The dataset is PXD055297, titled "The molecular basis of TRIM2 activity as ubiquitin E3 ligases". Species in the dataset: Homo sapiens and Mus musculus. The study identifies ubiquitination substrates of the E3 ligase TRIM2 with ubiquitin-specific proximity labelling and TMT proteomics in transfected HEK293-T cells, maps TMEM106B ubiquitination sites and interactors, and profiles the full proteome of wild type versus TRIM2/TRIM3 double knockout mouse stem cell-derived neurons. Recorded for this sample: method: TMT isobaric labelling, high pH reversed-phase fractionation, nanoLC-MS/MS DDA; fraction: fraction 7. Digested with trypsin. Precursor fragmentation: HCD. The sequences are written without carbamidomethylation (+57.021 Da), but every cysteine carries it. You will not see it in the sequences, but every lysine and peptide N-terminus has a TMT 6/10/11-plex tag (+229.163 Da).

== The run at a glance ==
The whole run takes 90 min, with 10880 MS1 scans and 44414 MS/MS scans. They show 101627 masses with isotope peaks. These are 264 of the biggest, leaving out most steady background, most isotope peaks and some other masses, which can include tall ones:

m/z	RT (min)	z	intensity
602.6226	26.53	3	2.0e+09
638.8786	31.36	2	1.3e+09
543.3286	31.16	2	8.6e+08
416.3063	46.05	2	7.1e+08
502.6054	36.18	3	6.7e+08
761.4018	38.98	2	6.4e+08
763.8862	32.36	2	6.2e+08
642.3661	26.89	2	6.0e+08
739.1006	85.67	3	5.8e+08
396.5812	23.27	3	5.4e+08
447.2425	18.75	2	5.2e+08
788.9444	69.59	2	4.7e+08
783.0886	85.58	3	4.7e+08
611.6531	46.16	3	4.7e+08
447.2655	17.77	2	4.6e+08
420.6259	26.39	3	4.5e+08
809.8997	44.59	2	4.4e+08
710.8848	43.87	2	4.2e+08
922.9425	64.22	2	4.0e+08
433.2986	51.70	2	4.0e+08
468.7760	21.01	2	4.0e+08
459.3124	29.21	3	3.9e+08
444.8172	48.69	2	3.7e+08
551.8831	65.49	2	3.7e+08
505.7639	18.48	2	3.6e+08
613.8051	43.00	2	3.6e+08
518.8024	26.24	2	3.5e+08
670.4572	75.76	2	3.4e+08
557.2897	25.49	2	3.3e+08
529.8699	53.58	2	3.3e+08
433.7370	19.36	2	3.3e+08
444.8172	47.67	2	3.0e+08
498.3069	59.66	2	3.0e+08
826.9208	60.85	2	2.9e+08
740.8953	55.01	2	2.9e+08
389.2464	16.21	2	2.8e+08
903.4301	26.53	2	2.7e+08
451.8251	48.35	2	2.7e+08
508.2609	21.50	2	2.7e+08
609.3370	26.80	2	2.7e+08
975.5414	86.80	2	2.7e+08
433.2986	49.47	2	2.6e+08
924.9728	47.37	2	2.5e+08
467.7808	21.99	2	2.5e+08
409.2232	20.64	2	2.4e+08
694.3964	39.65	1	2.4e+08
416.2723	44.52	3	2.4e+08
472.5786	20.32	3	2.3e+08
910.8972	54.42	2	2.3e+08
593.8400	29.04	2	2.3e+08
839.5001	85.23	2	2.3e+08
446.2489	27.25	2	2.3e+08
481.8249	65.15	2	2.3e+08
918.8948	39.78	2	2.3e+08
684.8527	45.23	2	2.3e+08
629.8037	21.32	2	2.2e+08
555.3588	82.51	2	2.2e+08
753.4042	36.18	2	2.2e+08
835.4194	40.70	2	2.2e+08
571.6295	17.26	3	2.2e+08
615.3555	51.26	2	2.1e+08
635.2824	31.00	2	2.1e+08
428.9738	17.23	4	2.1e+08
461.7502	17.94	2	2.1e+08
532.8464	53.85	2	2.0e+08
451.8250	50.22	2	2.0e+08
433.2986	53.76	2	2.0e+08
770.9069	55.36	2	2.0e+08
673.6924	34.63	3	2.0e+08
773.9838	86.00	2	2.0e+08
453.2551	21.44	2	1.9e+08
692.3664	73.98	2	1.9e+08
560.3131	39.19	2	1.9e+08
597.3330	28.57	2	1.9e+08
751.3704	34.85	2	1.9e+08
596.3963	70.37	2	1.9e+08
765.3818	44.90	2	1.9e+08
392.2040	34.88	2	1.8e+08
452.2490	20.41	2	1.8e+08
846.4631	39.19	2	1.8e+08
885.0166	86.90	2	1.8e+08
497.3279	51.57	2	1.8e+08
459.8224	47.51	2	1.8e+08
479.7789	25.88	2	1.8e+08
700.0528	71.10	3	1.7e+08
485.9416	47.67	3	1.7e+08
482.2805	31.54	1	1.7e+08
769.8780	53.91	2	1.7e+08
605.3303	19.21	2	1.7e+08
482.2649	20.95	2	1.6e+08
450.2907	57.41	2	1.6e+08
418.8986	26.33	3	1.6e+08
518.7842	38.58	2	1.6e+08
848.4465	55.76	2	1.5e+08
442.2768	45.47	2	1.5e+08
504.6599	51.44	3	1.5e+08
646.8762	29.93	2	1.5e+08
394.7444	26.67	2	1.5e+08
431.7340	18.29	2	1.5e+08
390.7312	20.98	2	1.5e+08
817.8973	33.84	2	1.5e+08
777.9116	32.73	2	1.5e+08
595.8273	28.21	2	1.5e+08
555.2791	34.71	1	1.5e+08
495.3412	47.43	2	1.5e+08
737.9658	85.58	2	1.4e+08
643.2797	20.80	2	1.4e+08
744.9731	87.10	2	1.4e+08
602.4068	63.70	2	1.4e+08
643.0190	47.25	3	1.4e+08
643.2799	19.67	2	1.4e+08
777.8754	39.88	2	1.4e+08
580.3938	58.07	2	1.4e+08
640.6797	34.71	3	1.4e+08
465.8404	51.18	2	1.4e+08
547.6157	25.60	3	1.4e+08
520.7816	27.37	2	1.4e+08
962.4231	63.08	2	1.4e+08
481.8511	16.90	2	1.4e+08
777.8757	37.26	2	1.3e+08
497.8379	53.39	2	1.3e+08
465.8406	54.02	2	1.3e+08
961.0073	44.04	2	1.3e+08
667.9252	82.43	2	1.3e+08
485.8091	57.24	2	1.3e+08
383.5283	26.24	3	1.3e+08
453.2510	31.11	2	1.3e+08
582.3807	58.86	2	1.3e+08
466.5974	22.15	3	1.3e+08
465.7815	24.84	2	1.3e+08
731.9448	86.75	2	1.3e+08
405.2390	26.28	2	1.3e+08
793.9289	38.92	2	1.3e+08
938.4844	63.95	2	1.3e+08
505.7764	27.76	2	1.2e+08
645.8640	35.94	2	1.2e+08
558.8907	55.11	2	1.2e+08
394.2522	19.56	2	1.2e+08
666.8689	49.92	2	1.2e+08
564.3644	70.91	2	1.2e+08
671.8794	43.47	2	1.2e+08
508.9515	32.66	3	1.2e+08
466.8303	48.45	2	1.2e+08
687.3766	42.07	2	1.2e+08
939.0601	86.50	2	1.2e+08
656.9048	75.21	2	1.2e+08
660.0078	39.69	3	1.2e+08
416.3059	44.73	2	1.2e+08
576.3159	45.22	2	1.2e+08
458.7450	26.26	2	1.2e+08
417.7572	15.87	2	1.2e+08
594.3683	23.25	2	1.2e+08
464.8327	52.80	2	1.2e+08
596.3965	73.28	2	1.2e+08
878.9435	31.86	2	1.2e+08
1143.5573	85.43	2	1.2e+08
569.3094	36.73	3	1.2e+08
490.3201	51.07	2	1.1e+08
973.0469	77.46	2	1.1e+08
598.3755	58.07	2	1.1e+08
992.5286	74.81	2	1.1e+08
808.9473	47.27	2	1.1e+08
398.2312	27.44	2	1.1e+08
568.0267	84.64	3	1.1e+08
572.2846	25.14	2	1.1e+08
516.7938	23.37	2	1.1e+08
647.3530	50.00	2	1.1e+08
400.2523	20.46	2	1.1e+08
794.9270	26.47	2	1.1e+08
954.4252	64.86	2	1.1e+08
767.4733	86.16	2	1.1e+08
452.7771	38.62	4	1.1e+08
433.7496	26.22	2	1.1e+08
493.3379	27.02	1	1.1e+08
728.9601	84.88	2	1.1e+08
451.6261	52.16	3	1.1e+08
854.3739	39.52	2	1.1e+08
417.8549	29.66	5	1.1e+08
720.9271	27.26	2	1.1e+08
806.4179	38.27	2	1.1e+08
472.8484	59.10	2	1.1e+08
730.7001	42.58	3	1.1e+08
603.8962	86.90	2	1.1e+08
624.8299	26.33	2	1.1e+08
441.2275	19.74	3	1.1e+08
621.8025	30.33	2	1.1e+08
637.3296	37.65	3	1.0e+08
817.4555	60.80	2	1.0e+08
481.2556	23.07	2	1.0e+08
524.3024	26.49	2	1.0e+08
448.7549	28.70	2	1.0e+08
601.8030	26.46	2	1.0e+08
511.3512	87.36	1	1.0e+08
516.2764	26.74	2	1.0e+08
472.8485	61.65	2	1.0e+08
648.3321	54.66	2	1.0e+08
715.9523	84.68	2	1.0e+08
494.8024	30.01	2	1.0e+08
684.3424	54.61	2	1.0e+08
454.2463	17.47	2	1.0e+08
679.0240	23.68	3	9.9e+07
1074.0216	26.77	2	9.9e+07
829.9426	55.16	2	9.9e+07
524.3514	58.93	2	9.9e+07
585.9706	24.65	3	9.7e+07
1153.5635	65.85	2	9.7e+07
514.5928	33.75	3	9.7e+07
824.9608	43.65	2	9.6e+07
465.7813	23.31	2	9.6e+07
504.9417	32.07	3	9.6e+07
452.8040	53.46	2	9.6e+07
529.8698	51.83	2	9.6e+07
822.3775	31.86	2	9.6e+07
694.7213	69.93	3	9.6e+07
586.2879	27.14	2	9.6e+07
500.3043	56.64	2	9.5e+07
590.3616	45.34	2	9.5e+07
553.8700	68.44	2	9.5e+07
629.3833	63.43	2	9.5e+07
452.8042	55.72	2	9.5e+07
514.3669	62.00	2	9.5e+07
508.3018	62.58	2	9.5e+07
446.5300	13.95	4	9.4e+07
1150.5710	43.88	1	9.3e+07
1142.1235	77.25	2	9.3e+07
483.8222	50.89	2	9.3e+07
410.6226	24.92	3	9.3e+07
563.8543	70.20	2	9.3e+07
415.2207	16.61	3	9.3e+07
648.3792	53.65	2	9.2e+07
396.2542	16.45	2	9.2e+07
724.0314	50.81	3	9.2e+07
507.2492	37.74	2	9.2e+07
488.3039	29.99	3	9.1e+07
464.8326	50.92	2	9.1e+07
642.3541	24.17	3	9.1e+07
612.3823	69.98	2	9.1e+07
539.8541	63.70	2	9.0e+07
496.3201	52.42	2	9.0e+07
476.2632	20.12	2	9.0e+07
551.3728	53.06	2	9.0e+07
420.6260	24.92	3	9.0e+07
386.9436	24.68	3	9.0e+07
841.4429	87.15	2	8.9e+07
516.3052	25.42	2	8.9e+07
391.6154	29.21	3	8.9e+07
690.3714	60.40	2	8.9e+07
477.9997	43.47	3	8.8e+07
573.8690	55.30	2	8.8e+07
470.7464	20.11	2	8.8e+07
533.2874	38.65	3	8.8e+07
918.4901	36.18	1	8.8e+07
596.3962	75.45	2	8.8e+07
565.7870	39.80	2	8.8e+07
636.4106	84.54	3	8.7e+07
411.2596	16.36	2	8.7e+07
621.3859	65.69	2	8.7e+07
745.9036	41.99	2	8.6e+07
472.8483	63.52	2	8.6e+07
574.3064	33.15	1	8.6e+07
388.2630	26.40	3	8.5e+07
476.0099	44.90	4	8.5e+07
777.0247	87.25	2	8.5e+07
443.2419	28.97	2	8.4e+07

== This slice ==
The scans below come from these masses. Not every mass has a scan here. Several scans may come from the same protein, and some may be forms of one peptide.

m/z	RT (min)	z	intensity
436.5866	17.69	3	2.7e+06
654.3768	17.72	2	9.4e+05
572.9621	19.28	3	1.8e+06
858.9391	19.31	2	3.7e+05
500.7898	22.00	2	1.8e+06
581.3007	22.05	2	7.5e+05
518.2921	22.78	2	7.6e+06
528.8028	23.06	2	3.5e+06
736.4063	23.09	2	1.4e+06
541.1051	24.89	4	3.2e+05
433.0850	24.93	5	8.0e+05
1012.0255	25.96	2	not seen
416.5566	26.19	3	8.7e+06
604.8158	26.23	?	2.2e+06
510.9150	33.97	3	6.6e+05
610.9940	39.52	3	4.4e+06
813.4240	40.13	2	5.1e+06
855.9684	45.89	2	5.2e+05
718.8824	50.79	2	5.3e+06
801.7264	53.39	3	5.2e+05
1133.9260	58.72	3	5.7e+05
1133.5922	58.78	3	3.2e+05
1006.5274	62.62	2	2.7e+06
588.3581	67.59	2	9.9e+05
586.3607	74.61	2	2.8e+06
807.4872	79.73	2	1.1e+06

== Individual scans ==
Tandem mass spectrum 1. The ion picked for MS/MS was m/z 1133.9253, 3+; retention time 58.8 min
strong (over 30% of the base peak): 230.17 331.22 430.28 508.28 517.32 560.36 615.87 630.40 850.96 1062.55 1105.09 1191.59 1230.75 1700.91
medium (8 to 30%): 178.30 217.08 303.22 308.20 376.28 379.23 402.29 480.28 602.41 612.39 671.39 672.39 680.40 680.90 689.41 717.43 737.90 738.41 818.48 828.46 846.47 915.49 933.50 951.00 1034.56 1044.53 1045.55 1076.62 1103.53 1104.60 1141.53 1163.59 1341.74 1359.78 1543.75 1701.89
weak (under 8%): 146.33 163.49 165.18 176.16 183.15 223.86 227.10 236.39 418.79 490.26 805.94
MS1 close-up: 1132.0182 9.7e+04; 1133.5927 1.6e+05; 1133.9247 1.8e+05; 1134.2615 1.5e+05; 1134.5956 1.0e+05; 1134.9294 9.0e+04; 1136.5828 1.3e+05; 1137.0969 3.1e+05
Labelled peaks:
  217.08 internal SE
  227.10 internal EP
  230.17 intact tag
  303.22 a1
  308.20 internal PPL
  331.22 b1
  376.28 y1
  379.23 internal PPLA
  402.29 a2
  430.28 b2
  508.28 internal PPLAE
  517.32 b3
  560.36 y3
  602.41 a4
  612.39 b4-H2O
  615.87 y7²⁺
  630.40 b4
  671.39 y4-H2O
  680.40 y8²⁺
  680.90 y8²⁺ M+1
  717.43 b5
  818.48 a6
  828.46 b6-H2O
  846.47 b6
  850.96 y11²⁺
  933.50 b7
  951.00 y13²⁺
  1034.56 a8
  1062.55 b8
  1104.60 y16²⁺
  1163.59 a9
  1191.59 b9
  1230.75 y7
  1359.78 y8
  1700.91 y11
Sequences that fit:
1. TVSISESEEPPLAEPEDEPSKEPSK isolated at M+1 (near certain, 99%)
Protein: Cell cycle progression protein 1 (Ccpg1, Q640L3)

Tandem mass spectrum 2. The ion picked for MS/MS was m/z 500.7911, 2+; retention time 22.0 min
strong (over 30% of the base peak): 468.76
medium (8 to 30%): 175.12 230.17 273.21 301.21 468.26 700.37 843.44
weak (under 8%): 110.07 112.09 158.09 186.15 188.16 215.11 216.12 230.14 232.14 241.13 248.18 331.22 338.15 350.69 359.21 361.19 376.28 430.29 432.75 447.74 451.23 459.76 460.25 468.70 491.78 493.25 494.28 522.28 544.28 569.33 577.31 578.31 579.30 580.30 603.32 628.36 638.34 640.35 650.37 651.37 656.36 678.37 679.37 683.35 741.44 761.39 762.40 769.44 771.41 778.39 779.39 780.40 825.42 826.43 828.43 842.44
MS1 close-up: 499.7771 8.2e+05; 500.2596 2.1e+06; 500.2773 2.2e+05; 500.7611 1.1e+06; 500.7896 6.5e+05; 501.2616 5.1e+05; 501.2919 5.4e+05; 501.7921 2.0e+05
Labelled peaks:
  112.09 Imm-R-NH3
  158.09 y1-NH3
  175.12 y1
  215.11 y2-NH3
  230.17 intact tag
  232.14 y2
  273.21 a1
  301.21 b1
  350.69 y8²⁺
  569.33 b5
  603.32 y7
  628.36 a6
  638.34 b6-H2O
  656.36 b6
  683.35 y8-NH3
  700.37 y8
  741.44 a7
  769.44 b7
Sequences that fit:
1. APGGGSLGR (near certain, 99%)
Protein: Large subunit GTPase 1 homolog (Lsg1, Q3UM18)

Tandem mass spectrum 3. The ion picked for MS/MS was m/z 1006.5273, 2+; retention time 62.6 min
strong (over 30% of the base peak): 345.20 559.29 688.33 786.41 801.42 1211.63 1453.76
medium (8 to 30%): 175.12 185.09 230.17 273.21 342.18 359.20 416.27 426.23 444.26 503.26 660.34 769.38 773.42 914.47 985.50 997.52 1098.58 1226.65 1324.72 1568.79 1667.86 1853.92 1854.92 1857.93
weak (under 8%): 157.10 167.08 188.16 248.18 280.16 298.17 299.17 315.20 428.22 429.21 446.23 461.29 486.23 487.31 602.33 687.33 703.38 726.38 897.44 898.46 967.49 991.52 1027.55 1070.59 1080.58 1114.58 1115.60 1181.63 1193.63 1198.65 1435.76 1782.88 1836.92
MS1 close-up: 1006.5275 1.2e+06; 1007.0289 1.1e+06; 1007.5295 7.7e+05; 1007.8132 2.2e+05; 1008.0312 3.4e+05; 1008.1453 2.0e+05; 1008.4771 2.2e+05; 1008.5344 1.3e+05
Labelled peaks:
  157.10 internal VG
  167.08 internal PS-H2O
  175.12 y1
  185.09 internal PS
  230.17 intact tag
  280.16 internal LPS-H2O
  298.17 internal LPS
  342.18 y3-NH3
  345.20 b1
  359.20 y3
  416.27 a2
  426.23 internal PSLQ
  428.22 internal PSVGS
  429.21 y4-NH3
  444.26 b2
  446.23 y4
  486.23 y5-NH3
  503.26 y5
  559.29 b3
  602.33 y6
  660.34 a4
  688.33 b4
  769.38 y8-NH3
  773.42 a5
  786.41 y8
  801.42 b5
  897.44 y9-NH3
  914.47 y9
  967.49 b7-H2O
  985.50 b7
  997.52 precursor-H2O²⁺
  1027.55 y10
  1070.59 a8
  1080.58 b8-H2O
  1098.58 b8
  1114.58 y11
  1193.63 y12-H2O
  1198.65 a9
  1211.63 y12
  1226.65 b9
  1324.72 y13
  1435.76 y14-H2O
  1453.76 y14
  1568.79 y15
  1667.86 y16
Sequences that fit:
1. DVDELPSLQPSVGSPSR (near certain, 99%)
Protein: Striatin (Strn, O55106)

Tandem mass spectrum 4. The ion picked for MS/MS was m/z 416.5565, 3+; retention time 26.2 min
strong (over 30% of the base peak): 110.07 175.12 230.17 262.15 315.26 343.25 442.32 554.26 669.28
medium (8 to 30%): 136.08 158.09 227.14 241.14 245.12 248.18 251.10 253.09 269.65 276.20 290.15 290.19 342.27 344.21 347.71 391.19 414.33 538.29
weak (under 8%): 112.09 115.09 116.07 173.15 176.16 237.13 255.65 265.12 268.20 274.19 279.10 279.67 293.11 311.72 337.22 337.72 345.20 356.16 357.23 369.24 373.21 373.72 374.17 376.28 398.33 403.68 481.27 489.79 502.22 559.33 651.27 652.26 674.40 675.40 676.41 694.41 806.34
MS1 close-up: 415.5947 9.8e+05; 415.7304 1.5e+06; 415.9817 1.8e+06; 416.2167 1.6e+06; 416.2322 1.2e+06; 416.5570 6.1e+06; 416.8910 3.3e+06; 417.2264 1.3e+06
Labelled peaks:
  110.07 Imm-H
  112.09 Imm-R-NH3
  136.08 Imm-Y
  158.09 y1-NH3
  175.12 y1
  230.17 intact tag
  237.13 internal VH
  245.12 y2-NH3
  251.10 internal DY-CO
  253.09 internal HD
  262.15 y2
  265.12 internal YE-CO
  279.10 internal DY
  290.19 b3²⁺
  293.11 internal YE
  315.26 a1
  343.25 b1
  347.71 b4²⁺
  374.17 y3-NH3
  391.19 y3
  403.68 y6²⁺
  414.33 a2
  442.32 b2
  554.26 y4
  651.27 y5-H2O
  652.26 y5-NH3
  669.28 y5
  694.41 b4
  806.34 y6
Sequences that fit:
1. IVHDYESR (near certain, 99%)
Protein: Squalene monooxygenase (Sqle, P52019)

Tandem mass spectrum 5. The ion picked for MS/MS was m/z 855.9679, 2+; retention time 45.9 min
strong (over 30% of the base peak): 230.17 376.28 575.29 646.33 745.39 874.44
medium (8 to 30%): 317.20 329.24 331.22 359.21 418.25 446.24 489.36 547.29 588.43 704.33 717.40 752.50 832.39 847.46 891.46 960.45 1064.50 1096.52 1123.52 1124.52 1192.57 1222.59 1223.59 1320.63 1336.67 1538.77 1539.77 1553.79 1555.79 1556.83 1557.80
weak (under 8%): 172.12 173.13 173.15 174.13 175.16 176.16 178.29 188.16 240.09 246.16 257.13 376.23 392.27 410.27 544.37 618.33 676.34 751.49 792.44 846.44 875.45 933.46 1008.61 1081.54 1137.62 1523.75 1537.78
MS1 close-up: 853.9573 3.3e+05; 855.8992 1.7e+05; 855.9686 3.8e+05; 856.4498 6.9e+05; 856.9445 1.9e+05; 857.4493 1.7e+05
Labelled peaks:
  230.17 intact tag
  317.20 b1
  376.23 internal YVI
  376.28 y1
  418.25 a2
  446.24 b2
  489.36 y2
  547.29 a3
  575.29 b3
  588.43 y3
  676.34 a4
  704.33 b4
  751.49 y4
  832.39 b5
  847.46 precursor-NH3²⁺
  960.45 b6
  1123.52 b7
  1222.59 b8
Sequences that fit:
1. SEEEQQYVIK (near certain, 99%)
Protein: E3 SUMO-protein ligase ZNF451 (Znf451, Q8C0P7)

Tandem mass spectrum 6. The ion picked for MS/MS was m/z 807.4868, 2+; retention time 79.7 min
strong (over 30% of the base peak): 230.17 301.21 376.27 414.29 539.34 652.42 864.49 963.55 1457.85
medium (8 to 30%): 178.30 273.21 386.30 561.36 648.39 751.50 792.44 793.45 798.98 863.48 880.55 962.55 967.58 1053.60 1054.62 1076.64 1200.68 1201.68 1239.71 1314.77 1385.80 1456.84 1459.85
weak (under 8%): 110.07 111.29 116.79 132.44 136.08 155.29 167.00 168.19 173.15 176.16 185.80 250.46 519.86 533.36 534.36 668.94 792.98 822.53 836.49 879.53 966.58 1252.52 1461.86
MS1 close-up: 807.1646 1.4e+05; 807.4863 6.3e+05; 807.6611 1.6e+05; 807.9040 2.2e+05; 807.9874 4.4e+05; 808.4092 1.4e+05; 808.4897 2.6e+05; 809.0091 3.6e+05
Labelled peaks:
  136.08 Imm-Y
  230.17 intact tag
  273.21 a1
  301.21 b1
  376.27 y1
  386.30 a2
  414.29 b2
  533.36 a3
  539.34 y2
  561.36 b3
  648.39 b4
  652.42 y3
  751.50 y4
  792.44 b6
  822.53 y5
  863.48 b7
  864.49 b7 M+1
  962.55 b8
  966.58 y7
  1053.60 y8
  1200.68 y9
Sequences that fit:
1. ALFSSGAVLYK (near certain, 99%)
Protein: Squalene monooxygenase (Sqle, P52019)

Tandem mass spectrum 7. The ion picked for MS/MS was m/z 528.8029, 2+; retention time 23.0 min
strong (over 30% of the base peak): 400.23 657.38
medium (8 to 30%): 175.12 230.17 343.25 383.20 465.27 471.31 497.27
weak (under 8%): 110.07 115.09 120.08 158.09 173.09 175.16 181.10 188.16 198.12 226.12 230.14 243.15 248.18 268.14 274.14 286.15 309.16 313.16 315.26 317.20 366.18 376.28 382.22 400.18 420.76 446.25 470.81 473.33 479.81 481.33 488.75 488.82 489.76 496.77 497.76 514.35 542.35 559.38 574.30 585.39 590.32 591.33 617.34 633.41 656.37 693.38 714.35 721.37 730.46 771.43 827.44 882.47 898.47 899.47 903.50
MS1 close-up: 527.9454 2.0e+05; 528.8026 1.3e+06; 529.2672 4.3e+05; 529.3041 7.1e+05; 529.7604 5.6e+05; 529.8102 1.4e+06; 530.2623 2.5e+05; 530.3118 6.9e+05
Labelled peaks:
  158.09 y1-NH3
  175.12 y1
  198.12 internal PQ-CO
  226.12 internal PQ
  230.17 intact tag
  286.15 y2-NH3
  315.26 a1
  343.25 b1
  382.22 y3-H2O
  383.20 y3-NH3
  400.23 y3
  471.31 b2
  514.35 a3
  542.35 b3
  657.38 b4
  714.35 y6
Sequences that fit:
1. LQADPQR (likely, 80%)
Protein: Alpha-galactosidase A (Gla, P51569), if the peptide is right

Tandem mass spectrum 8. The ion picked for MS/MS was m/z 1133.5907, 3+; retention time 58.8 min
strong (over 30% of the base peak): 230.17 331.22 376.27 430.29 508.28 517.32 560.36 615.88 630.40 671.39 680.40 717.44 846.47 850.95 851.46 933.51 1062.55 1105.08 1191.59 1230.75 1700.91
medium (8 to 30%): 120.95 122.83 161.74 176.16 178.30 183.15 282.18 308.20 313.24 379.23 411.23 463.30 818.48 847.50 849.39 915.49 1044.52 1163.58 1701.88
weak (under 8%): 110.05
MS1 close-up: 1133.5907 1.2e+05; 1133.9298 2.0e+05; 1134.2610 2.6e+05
Labelled peaks:
  230.17 intact tag
  282.18 internal PLA
  308.20 internal PPL
  331.22 b1
  376.27 y1
  379.23 internal PPLA
  430.29 b2
  463.30 y2
  508.28 internal PPLAE
  517.32 b3
  560.36 y3
  615.88 y7²⁺
  630.40 b4
  671.39 y4-H2O
  680.40 y8²⁺
  717.44 b5
  846.47 b6
  850.95 y11²⁺
  851.46 y11²⁺ M+1
  915.49 y12²⁺
  933.51 b7
  1062.55 b8
  1191.59 b9
  1230.75 y7
  1700.91 y11
Sequences that fit:
1. TVSISESEEPPLAEPEDEPSKEPSK (near certain, 99%)
Protein: Cell cycle progression protein 1 (Ccpg1, Q640L3)

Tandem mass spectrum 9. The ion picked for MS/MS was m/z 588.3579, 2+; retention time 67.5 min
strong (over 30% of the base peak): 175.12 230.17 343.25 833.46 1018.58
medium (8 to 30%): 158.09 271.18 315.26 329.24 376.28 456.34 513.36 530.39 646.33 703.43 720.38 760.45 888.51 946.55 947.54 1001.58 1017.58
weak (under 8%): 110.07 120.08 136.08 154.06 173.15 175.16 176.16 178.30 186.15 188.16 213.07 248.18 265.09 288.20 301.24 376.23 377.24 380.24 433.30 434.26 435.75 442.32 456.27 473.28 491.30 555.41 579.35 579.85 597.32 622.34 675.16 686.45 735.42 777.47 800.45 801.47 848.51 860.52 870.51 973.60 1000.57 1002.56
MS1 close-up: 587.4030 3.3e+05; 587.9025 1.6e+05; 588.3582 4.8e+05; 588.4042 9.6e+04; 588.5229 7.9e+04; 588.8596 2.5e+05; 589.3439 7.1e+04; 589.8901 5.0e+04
Labelled peaks:
  158.09 y1-NH3
  175.12 y1
  230.17 intact tag
  271.18 y2-NH3
  288.20 y2
  315.26 a1
  343.25 b1
  456.34 b2
  473.28 y4
  513.36 b3
  579.35 precursor-H2O²⁺
  579.85 precursor-H2O²⁺ M+1
  646.33 y5-NH3
  703.43 b4
  720.38 y6
  760.45 b5
  833.46 y7
  860.52 a6
  870.51 b6-H2O
  888.51 b6
Sequences that fit:
1. LIGW[Trp->Kynurenin]GQIR (very likely, 90%)
Protein: Eukaryotic translation initiation factor 2 subunit 3, X-linked (Eif2s3x, Q9Z0N1) (or a close relative)

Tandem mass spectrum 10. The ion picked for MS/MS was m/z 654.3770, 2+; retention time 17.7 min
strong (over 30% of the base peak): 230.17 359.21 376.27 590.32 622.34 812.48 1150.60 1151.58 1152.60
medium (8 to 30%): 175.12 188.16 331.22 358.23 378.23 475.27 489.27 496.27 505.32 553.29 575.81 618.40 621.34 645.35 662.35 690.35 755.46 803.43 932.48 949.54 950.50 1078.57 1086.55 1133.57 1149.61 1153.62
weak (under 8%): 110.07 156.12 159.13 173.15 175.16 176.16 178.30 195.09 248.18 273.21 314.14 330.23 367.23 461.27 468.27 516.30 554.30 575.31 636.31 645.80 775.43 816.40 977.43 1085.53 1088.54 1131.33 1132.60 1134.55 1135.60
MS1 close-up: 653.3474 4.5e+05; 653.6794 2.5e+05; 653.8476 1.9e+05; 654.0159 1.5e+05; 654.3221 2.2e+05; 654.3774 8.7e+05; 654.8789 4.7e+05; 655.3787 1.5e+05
Labelled peaks:
  110.07 Imm-H
  230.17 intact tag
  331.22 a1
  359.21 b1
  376.27 y1
  378.23 y4²⁺
  468.27 a2
  475.27 y6²⁺
  496.27 b2
  505.32 y2
  553.29 b3
  618.40 y3
  662.35 a4
  690.35 b4
  755.46 y4
  803.43 b5
  812.48 y5
  932.48 b6
  949.54 y6
Sequences that fit:
1. EHGHLEK (near certain, 99%)
Protein: Acetoacetyl-CoA synthetase (Aacs, Q9D2R0)

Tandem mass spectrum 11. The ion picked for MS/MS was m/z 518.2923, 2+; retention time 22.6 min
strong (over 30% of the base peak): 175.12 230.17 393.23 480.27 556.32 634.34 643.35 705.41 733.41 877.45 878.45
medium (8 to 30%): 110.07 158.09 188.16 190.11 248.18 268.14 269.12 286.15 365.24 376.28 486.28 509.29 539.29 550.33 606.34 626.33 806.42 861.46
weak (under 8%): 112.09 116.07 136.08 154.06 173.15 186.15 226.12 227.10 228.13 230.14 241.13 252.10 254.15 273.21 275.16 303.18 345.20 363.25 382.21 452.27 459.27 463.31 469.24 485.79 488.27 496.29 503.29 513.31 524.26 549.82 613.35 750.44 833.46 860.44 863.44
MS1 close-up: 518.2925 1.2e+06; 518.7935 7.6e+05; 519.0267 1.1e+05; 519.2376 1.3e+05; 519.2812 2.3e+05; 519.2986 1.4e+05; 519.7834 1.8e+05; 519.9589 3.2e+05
Labelled peaks:
  112.09 Imm-R-NH3
  136.08 Imm-Y
  158.09 y1-NH3
  175.12 y1
  228.13 internal VQ
  230.17 intact tag
  254.15 internal PGV
  286.15 y2-NH3
  303.18 y2
  365.24 a1
  382.21 internal PGVQ
  393.23 b1
  452.27 a2
  459.27 y4
  480.27 b2
  509.29 precursor-H2O²⁺
  539.29 y5-NH3
  556.32 y5
  606.34 a4
  626.33 y6-NH3
  634.34 b4
  643.35 y6
  705.41 a5
  733.41 b5
Sequences that fit:
1. YSPGVQR (near certain, 99%)
Protein: Lectin, mannose-binding 2-like (Lman2l, D3Z4P2)

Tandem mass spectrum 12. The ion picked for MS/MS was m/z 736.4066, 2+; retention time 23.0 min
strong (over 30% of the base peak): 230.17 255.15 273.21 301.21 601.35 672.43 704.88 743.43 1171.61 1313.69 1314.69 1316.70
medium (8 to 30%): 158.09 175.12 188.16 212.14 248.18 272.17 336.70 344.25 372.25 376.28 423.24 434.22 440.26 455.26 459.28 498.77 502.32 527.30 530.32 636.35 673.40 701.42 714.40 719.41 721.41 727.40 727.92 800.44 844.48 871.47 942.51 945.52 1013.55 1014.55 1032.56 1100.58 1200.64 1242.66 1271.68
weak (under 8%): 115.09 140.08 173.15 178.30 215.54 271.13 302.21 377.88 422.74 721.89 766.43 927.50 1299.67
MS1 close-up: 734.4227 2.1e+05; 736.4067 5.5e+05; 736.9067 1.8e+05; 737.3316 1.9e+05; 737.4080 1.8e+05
Labelled peaks:
  158.09 y1-NH3
  175.12 y1
  230.17 intact tag
  255.15 y2-NH3
  272.17 y2
  273.21 a1
  301.21 b1
  344.25 a2
  372.25 b2
  423.24 y4-NH3
  440.26 y4
  459.28 b3
  498.77 y11-NH3²⁺
  527.30 y5
  530.32 b4
  601.35 b5
  727.40 precursor-H2O²⁺
  743.43 b7
  800.44 y8
  844.48 b8
  871.47 y9
  927.50 b9-H2O
  942.51 y10
  945.52 b9
  1013.55 y11
  1014.55 b10-H2O
  1032.56 b10
  1100.58 y12
  1171.61 y13
  1200.64 b12
Sequences that fit:
1. AASAAAATTSPAPR (near certain, 99%)
Protein: Zinc finger protein 652 (Znf652, Q5DU09)

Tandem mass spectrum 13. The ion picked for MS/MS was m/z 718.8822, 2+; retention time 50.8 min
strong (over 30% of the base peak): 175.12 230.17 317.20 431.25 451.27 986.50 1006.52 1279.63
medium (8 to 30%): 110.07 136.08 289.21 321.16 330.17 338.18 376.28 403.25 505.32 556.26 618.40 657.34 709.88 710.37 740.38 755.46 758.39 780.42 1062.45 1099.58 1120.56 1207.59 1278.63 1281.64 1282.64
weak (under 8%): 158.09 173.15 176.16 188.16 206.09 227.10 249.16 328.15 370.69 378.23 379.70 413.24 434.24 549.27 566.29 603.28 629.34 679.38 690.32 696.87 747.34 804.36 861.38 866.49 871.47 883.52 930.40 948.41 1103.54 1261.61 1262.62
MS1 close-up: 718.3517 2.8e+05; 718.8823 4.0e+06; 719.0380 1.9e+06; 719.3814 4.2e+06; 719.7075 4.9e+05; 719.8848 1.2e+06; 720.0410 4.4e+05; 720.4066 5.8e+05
Labelled peaks:
  136.08 Imm-Y
  158.09 y1-NH3
  175.12 y1
  227.10 internal PE
  230.17 intact tag
  289.21 a1
  317.20 b1
  321.16 y2-NH3
  328.15 internal PET
  330.17 internal TLD
  338.18 y2
  403.25 a2
  413.24 b2-H2O
  431.25 b2
  434.24 y3-NH3
  451.27 y3
  549.27 y4-NH3
  556.26 internal PETLD
  566.29 y4
  629.34 a4
  657.34 b4
  679.38 y5
  709.88 precursor-H2O²⁺
  710.37 precursor-NH3²⁺
  740.38 b5-H2O
  758.39 b5
  780.42 y6
  871.47 b6
  986.50 b7
  1006.52 y8
  1099.58 b8
  1103.54 y9-NH3
  1120.56 y9
Sequences that fit:
1. SNPETLDLYR (near certain, 99%)
Protein: Acetoacetyl-CoA synthetase (Aacs, Q9D2R0)

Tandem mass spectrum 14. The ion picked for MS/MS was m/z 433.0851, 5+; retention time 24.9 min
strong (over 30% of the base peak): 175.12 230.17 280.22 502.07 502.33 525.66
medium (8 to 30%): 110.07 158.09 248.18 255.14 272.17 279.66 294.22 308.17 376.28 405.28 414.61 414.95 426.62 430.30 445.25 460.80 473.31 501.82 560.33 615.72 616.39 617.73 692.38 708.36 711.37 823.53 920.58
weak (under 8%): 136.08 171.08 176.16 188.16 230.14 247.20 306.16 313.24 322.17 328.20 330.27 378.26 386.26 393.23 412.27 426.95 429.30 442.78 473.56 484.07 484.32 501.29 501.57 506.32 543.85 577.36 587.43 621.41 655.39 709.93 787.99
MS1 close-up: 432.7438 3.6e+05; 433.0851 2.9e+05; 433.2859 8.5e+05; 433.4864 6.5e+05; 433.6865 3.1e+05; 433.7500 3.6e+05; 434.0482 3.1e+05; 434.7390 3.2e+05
Labelled peaks:
  158.09 y1-NH3
  175.12 y1
  230.17 intact tag
  255.14 y2-NH3
  272.17 y2
  294.22 b1²⁺
  378.26 b3²⁺
  412.27 y5²⁺
  414.61 b5³⁺
  414.95 b5³⁺ M+1
  426.62 y7³⁺
  442.78 b4²⁺
  460.80 y6²⁺
  525.66 y10³⁺
  587.43 b1
  621.41 b5²⁺
  655.39 internal PAEK
  787.99 y10²⁺
  823.53 y5
  920.58 y6
Sequences that fit:
1. KPAEKPPPKPR (near certain, 99%)
Protein: Hepatoma-derived growth factor-related protein 2 (Hdgfl2, Q3UMU9)

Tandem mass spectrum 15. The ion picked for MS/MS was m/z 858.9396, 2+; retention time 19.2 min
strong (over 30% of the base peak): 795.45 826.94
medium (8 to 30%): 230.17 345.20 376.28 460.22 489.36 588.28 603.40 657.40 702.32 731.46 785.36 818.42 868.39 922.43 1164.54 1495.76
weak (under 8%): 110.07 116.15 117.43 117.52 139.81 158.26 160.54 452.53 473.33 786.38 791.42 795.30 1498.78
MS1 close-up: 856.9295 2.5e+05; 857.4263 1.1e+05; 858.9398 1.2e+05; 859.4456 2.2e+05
Labelled peaks:
  110.07 Imm-H
  230.17 intact tag
  345.20 b1
  376.28 y1
  460.22 b2
  489.36 y2
  588.28 b3
  603.40 y3
  702.32 b4
  731.46 y4
  785.36 b5-CH4SO
  826.94 precursor-CH4SO²⁺
  922.43 b6-CH4SO
Sequences that fit:
1. DDQNM[Oxidation]HQNIK (near certain, 99%)
Protein: Glycoprotein endo-alpha-1,2-mannosidase (Manea, Q6NXH2)

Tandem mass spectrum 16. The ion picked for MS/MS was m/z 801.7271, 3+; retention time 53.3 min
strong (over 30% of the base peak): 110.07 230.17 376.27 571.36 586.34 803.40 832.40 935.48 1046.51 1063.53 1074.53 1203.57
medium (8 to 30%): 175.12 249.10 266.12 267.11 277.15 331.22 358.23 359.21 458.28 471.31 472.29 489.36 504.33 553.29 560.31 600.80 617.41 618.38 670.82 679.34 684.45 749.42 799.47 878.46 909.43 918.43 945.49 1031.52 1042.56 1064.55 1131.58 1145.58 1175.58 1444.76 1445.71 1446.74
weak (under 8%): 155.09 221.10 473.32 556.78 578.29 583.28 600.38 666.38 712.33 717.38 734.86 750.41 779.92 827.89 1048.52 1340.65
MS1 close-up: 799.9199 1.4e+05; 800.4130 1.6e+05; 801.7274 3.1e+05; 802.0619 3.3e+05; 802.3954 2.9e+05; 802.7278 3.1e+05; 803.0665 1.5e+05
Labelled peaks:
  110.07 Imm-H
  230.17 intact tag
  249.10 internal EH-H2O
  266.12 internal HQ
  267.11 internal EH
  358.23 b1
  376.27 y1
  471.31 b2
  504.33 y2
  586.34 b3
  600.80 y8²⁺
  618.38 y3
  670.82 b9²⁺
  717.38 b4
  734.86 b10²⁺
  749.42 y4
  827.89 b12²⁺
  832.40 b5
  878.46 y5
  909.43 y13²⁺
  935.48 y6
  945.49 b6
  1046.51 y7-NH3
  1063.53 y7
  1074.53 b7
  1175.58 a8
  1203.57 b8
  1340.65 b9
Sequences that fit:
1. QLDMDLEEHQGEMNQK (near certain, 99%)
Protein: Intraflagellar transport protein 74 homolog (Ift74, Q8BKE9)

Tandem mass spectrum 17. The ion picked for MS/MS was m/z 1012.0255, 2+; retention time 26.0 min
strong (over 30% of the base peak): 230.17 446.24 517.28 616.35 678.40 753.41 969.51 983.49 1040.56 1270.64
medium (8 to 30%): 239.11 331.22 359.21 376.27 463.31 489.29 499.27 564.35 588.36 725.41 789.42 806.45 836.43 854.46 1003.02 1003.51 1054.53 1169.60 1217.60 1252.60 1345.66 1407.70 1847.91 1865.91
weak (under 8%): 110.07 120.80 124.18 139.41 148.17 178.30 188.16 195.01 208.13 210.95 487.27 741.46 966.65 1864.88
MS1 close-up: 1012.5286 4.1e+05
Labelled peaks:
  110.07 Imm-H
  230.17 intact tag
  239.11 internal HT
  331.22 a1
  359.21 b1
  376.27 y1
  446.24 b2
  463.31 y2
  489.29 a3
  499.27 b3-H2O
  517.28 b3
  564.35 y3
  588.36 a4
  616.35 b4
  678.40 y4
  725.41 a5
  753.41 b5
  806.45 y5
  836.43 b6-H2O
  969.51 y6
  983.49 b7
  1003.02 precursor-H2O²⁺
  1003.51 precursor-NH3²⁺
  1040.56 y7
  1054.53 b8
  1169.60 y8
  1217.60 b9
  1270.64 y9
  1345.66 b10
  1407.70 y10
Sequences that fit:
1. ESAVHTEAYQNTSK (near certain, 99%)
Protein: Ribosome quality control complex subunit NEMF (Nemf, Q8CCP0)

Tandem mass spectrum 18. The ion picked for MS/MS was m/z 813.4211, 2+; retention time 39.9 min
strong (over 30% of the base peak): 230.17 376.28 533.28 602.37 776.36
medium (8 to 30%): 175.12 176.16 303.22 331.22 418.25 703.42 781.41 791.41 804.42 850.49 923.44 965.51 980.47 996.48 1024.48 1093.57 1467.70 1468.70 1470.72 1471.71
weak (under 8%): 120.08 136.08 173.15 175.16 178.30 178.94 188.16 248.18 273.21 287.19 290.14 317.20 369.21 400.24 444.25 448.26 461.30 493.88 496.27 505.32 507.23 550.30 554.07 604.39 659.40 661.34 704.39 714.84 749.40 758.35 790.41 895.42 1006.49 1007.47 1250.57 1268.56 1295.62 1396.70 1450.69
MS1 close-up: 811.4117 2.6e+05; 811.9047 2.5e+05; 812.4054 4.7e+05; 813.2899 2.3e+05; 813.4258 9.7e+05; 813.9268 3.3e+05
Labelled peaks:
  120.08 Imm-F
  230.17 intact tag
  303.22 a1
  331.22 b1
  376.28 y1
  400.24 b2-H2O
  418.25 b2
  505.32 y2
  533.28 b3
  602.37 y3
  661.34 b4
  703.42 y4
  758.35 b5-H2O
  776.36 b5
  804.42 precursor-H2O²⁺
  850.49 y5
  923.44 b6
  965.51 y6
  996.48 a7
  1024.48 b7
  1093.57 y7
  1250.57 b9
  1295.62 y9
Sequences that fit:
1. TSDQDFTPEK (near certain, 99%)
Protein: Hepatoma-derived growth factor-related protein 2 (Hdgfl2, Q3UMU9)

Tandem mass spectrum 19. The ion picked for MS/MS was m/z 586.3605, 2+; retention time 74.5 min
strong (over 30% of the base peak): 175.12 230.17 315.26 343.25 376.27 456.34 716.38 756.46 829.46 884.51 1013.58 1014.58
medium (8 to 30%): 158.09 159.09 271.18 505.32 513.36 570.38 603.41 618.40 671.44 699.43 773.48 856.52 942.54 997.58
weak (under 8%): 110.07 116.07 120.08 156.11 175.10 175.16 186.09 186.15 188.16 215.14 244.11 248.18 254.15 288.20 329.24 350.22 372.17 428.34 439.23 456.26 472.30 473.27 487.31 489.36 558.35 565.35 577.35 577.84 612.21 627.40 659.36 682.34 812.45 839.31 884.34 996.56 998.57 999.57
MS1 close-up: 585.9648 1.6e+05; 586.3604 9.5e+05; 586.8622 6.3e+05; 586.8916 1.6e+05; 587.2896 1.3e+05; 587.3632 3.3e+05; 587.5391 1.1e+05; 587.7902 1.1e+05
Against scan 9, the neutral mass is about 3.99 Da lighter. The peaks in common include that scan's b1, b2, b3, y1 and y2. Moved by the same mass: that scan's b4 to 699.43, b5 to 756.46, b6 to 884.51, y6 to 716.38, y7 to 829.46.
Labelled peaks:
  158.09 y1-NH3
  159.09 Imm-W
  175.12 y1
  186.09 internal GQ
  230.17 intact tag
  244.11 internal GW
  271.18 y2-NH3
  288.20 y2
  315.26 a1
  343.25 b1
  372.17 internal WGQ
  428.34 a2
  456.26 y4-NH3
  456.34 b2
  513.36 b3
  577.35 precursor-H2O²⁺
  577.84 precursor-NH3²⁺
  659.36 y5
  671.44 a4
  699.43 b4
  716.38 y6
  756.46 b5
  812.45 y7-NH3
  829.46 y7
  856.52 a6
  884.51 b6
Sequences that fit:
1. LIGWGQIR (near certain, 99%)
Protein: Eukaryotic translation initiation factor 2 subunit 3, X-linked (Eif2s3x, Q9Z0N1) (or a close relative)

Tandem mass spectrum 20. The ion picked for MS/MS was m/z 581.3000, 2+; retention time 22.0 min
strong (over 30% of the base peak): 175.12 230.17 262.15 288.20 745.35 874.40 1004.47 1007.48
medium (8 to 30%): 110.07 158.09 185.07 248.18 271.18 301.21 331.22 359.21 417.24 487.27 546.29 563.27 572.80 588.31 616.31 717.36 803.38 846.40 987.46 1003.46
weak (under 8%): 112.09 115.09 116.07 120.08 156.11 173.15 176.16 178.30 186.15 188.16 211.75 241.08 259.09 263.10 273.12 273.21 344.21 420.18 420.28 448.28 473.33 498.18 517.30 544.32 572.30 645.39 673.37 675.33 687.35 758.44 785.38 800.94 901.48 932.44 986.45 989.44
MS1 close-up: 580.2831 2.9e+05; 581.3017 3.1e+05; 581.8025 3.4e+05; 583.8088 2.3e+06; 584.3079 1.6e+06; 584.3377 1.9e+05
Labelled peaks:
  112.09 Imm-R-NH3
  158.09 y1-NH3
  175.12 y1
  230.17 intact tag
  241.08 internal EE-H2O
  259.09 internal EE
  271.18 y2-NH3
  288.20 y2
  331.22 a1
  359.21 b1
  417.24 y3
  487.27 b2
  546.29 y4
  588.31 a3
  616.31 b3
  675.33 y5
  717.36 a4
  745.35 b4
  785.38 y6-H2O
  803.38 y6
  846.40 a5
  874.40 b5
Sequences that fit:
1. EQEEELR (near certain, 99%)
Protein: Hepatoma-derived growth factor-related protein 2 (Hdgfl2, Q3UMU9) (or a close relative)

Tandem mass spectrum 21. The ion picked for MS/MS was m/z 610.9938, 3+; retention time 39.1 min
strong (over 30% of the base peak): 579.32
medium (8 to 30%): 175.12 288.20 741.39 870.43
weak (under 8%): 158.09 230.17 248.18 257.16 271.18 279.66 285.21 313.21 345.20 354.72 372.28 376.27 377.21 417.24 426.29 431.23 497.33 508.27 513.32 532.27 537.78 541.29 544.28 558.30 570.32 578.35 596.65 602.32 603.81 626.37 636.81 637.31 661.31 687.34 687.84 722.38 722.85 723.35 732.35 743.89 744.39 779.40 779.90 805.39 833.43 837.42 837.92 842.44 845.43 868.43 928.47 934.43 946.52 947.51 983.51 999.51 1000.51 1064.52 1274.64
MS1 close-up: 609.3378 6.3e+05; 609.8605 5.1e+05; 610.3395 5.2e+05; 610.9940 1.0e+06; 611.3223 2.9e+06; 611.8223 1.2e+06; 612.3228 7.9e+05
Labelled peaks:
  158.09 y1-NH3
  175.12 y1
  230.17 intact tag
  257.16 y2-NH3
  271.18 y5-H2O²⁺
  279.66 b3²⁺
  345.20 b1
  541.29 b3-NH3
  636.81 b10²⁺
  637.31 b10²⁺ M+1
  687.34 b11²⁺
  687.84 b11²⁺ M+1
  722.85 b12²⁺
  743.89 y14²⁺
  779.40 b13²⁺
  779.90 b13²⁺ M+1
  833.43 y8
  868.43 b6-NH3
  946.52 y9
  947.51 y9 M+1
Sequences that fit:
1. DGRPTELGGCTAIVR (very likely, 90%)
Protein: Lectin, mannose-binding 2-like (Lman2l, D3Z4P2)
Apparently also in the isolation window: M[Oxidation]LAEDELR [z=2] - y2 288.20, y3 417.24, y4 532.27, y5 661.31, y6 732.35, b5 805.39, y7 845.43, b6 934.43

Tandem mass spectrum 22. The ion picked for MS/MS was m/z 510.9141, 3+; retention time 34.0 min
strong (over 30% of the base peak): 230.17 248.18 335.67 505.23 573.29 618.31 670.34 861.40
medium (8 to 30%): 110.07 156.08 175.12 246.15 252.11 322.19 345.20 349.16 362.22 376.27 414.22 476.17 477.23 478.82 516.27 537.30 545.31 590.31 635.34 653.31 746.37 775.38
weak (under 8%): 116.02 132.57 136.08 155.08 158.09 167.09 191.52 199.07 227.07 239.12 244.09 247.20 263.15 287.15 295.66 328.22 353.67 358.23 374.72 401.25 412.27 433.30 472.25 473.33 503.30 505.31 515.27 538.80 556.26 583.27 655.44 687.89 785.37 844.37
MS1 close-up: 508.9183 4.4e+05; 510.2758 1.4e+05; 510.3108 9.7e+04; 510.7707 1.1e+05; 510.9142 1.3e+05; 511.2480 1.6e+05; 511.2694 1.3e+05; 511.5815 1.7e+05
Labelled peaks:
  110.07 Imm-H
  155.08 internal PG
  158.09 y1-NH3
  175.12 y1
  230.17 intact tag
  244.09 internal QD
  252.11 internal GGH
  287.15 y5²⁺
  322.19 y2
  335.67 y6²⁺
  345.20 b1
  349.16 internal PGGH
  477.23 a2
  505.23 b2
  516.27 y4
  556.26 y5-NH3
  573.29 y5
  590.31 a3
  618.31 b3
  653.31 y6-NH3
  670.34 y6
  746.37 b4
  785.37 y7
  844.37 b5-NH3
  861.40 b5
Sequences that fit:
1. DCLQDPGGHFR (near certain, 99%)
Protein: Neurogenic locus notch homolog protein 3 (Notch3, Q61982)

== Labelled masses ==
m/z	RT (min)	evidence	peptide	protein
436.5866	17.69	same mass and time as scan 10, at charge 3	EHGHLEK	Aacs
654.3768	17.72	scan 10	EHGHLEK	Aacs
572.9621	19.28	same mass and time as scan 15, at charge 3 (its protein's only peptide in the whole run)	DDQNM[Oxidation]HQNIK	Manea (rests on one peptide)
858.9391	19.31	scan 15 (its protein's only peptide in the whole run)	DDQNM[Oxidation]HQNIK	Manea (rests on one peptide)
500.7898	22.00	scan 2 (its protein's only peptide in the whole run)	APGGGSLGR	Lsg1 (rests on one peptide)
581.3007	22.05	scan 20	EQEEELR	Hdgfl2 (or a close relative)
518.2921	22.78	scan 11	YSPGVQR	Lman2l
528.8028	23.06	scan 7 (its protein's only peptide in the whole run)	LQADPQR (uncertain)	Gla, if the peptide is right (rests on one peptide)
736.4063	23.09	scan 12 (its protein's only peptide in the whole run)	AASAAAATTSPAPR	Znf652 (rests on one peptide)
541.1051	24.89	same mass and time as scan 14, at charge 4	KPAEKPPPKPR	Hdgfl2
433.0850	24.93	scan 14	KPAEKPPPKPR	Hdgfl2
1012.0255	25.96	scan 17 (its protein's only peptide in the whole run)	ESAVHTEAYQNTSK	Nemf (rests on one peptide)
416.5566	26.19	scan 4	IVHDYESR	Sqle
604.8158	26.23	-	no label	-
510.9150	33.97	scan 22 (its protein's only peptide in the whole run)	DCLQDPGGHFR	Notch3 (rests on one peptide)
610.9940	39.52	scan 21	DGRPTELGGCTAIVR	Lman2l
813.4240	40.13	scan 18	TSDQDFTPEK	Hdgfl2
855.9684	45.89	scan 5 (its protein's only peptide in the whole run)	SEEEQQYVIK	Znf451 (rests on one peptide)
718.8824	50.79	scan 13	SNPETLDLYR	Aacs
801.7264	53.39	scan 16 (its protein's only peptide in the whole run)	QLDMDLEEHQGEMNQK	Ift74 (rests on one peptide)
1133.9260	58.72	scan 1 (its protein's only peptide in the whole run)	TVSISESEEPPLAEPEDEPSKEPSK isolated at M+1	Ccpg1 (rests on one peptide)
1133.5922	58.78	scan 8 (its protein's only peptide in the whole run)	TVSISESEEPPLAEPEDEPSKEPSK	Ccpg1 (rests on one peptide)
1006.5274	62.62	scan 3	DVDELPSLQPSVGSPSR	Strn
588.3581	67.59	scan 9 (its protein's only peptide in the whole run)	LIGW[Trp->Kynurenin]GQIR	Eif2s3x (or a close relative) (rests on one peptide)
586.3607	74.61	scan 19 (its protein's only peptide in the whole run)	LIGWGQIR	Eif2s3x (or a close relative) (rests on one peptide)
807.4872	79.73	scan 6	ALFSSGAVLYK	Sqle

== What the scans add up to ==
- Scans 4 and 6: 2 peptides of Squalene monooxygenase (Sqle, P52019). These scans cover residues 194-201 and 544-554 of its 572 residues.
- Scans 10 and 13: 2 peptides of Acetoacetyl-CoA synthetase (Aacs, Q9D2R0). These scans cover residues 216-222 and 655-664 of its 672 residues.
- Scans 11 and 21: 2 peptides of Lectin, mannose-binding 2-like (Lman2l, D3Z4P2). These scans cover residues 174-180 and 201-215 of its 358 residues.
- Scans 14, 18 and 20: 3 peptides of Hepatoma-derived growth factor-related protein 2 (Hdgfl2, Q3UMU9). These scans cover residues 198-207, 280-290 and 338-344 of its 669 residues. 1 of the peptides could also come from a close relative.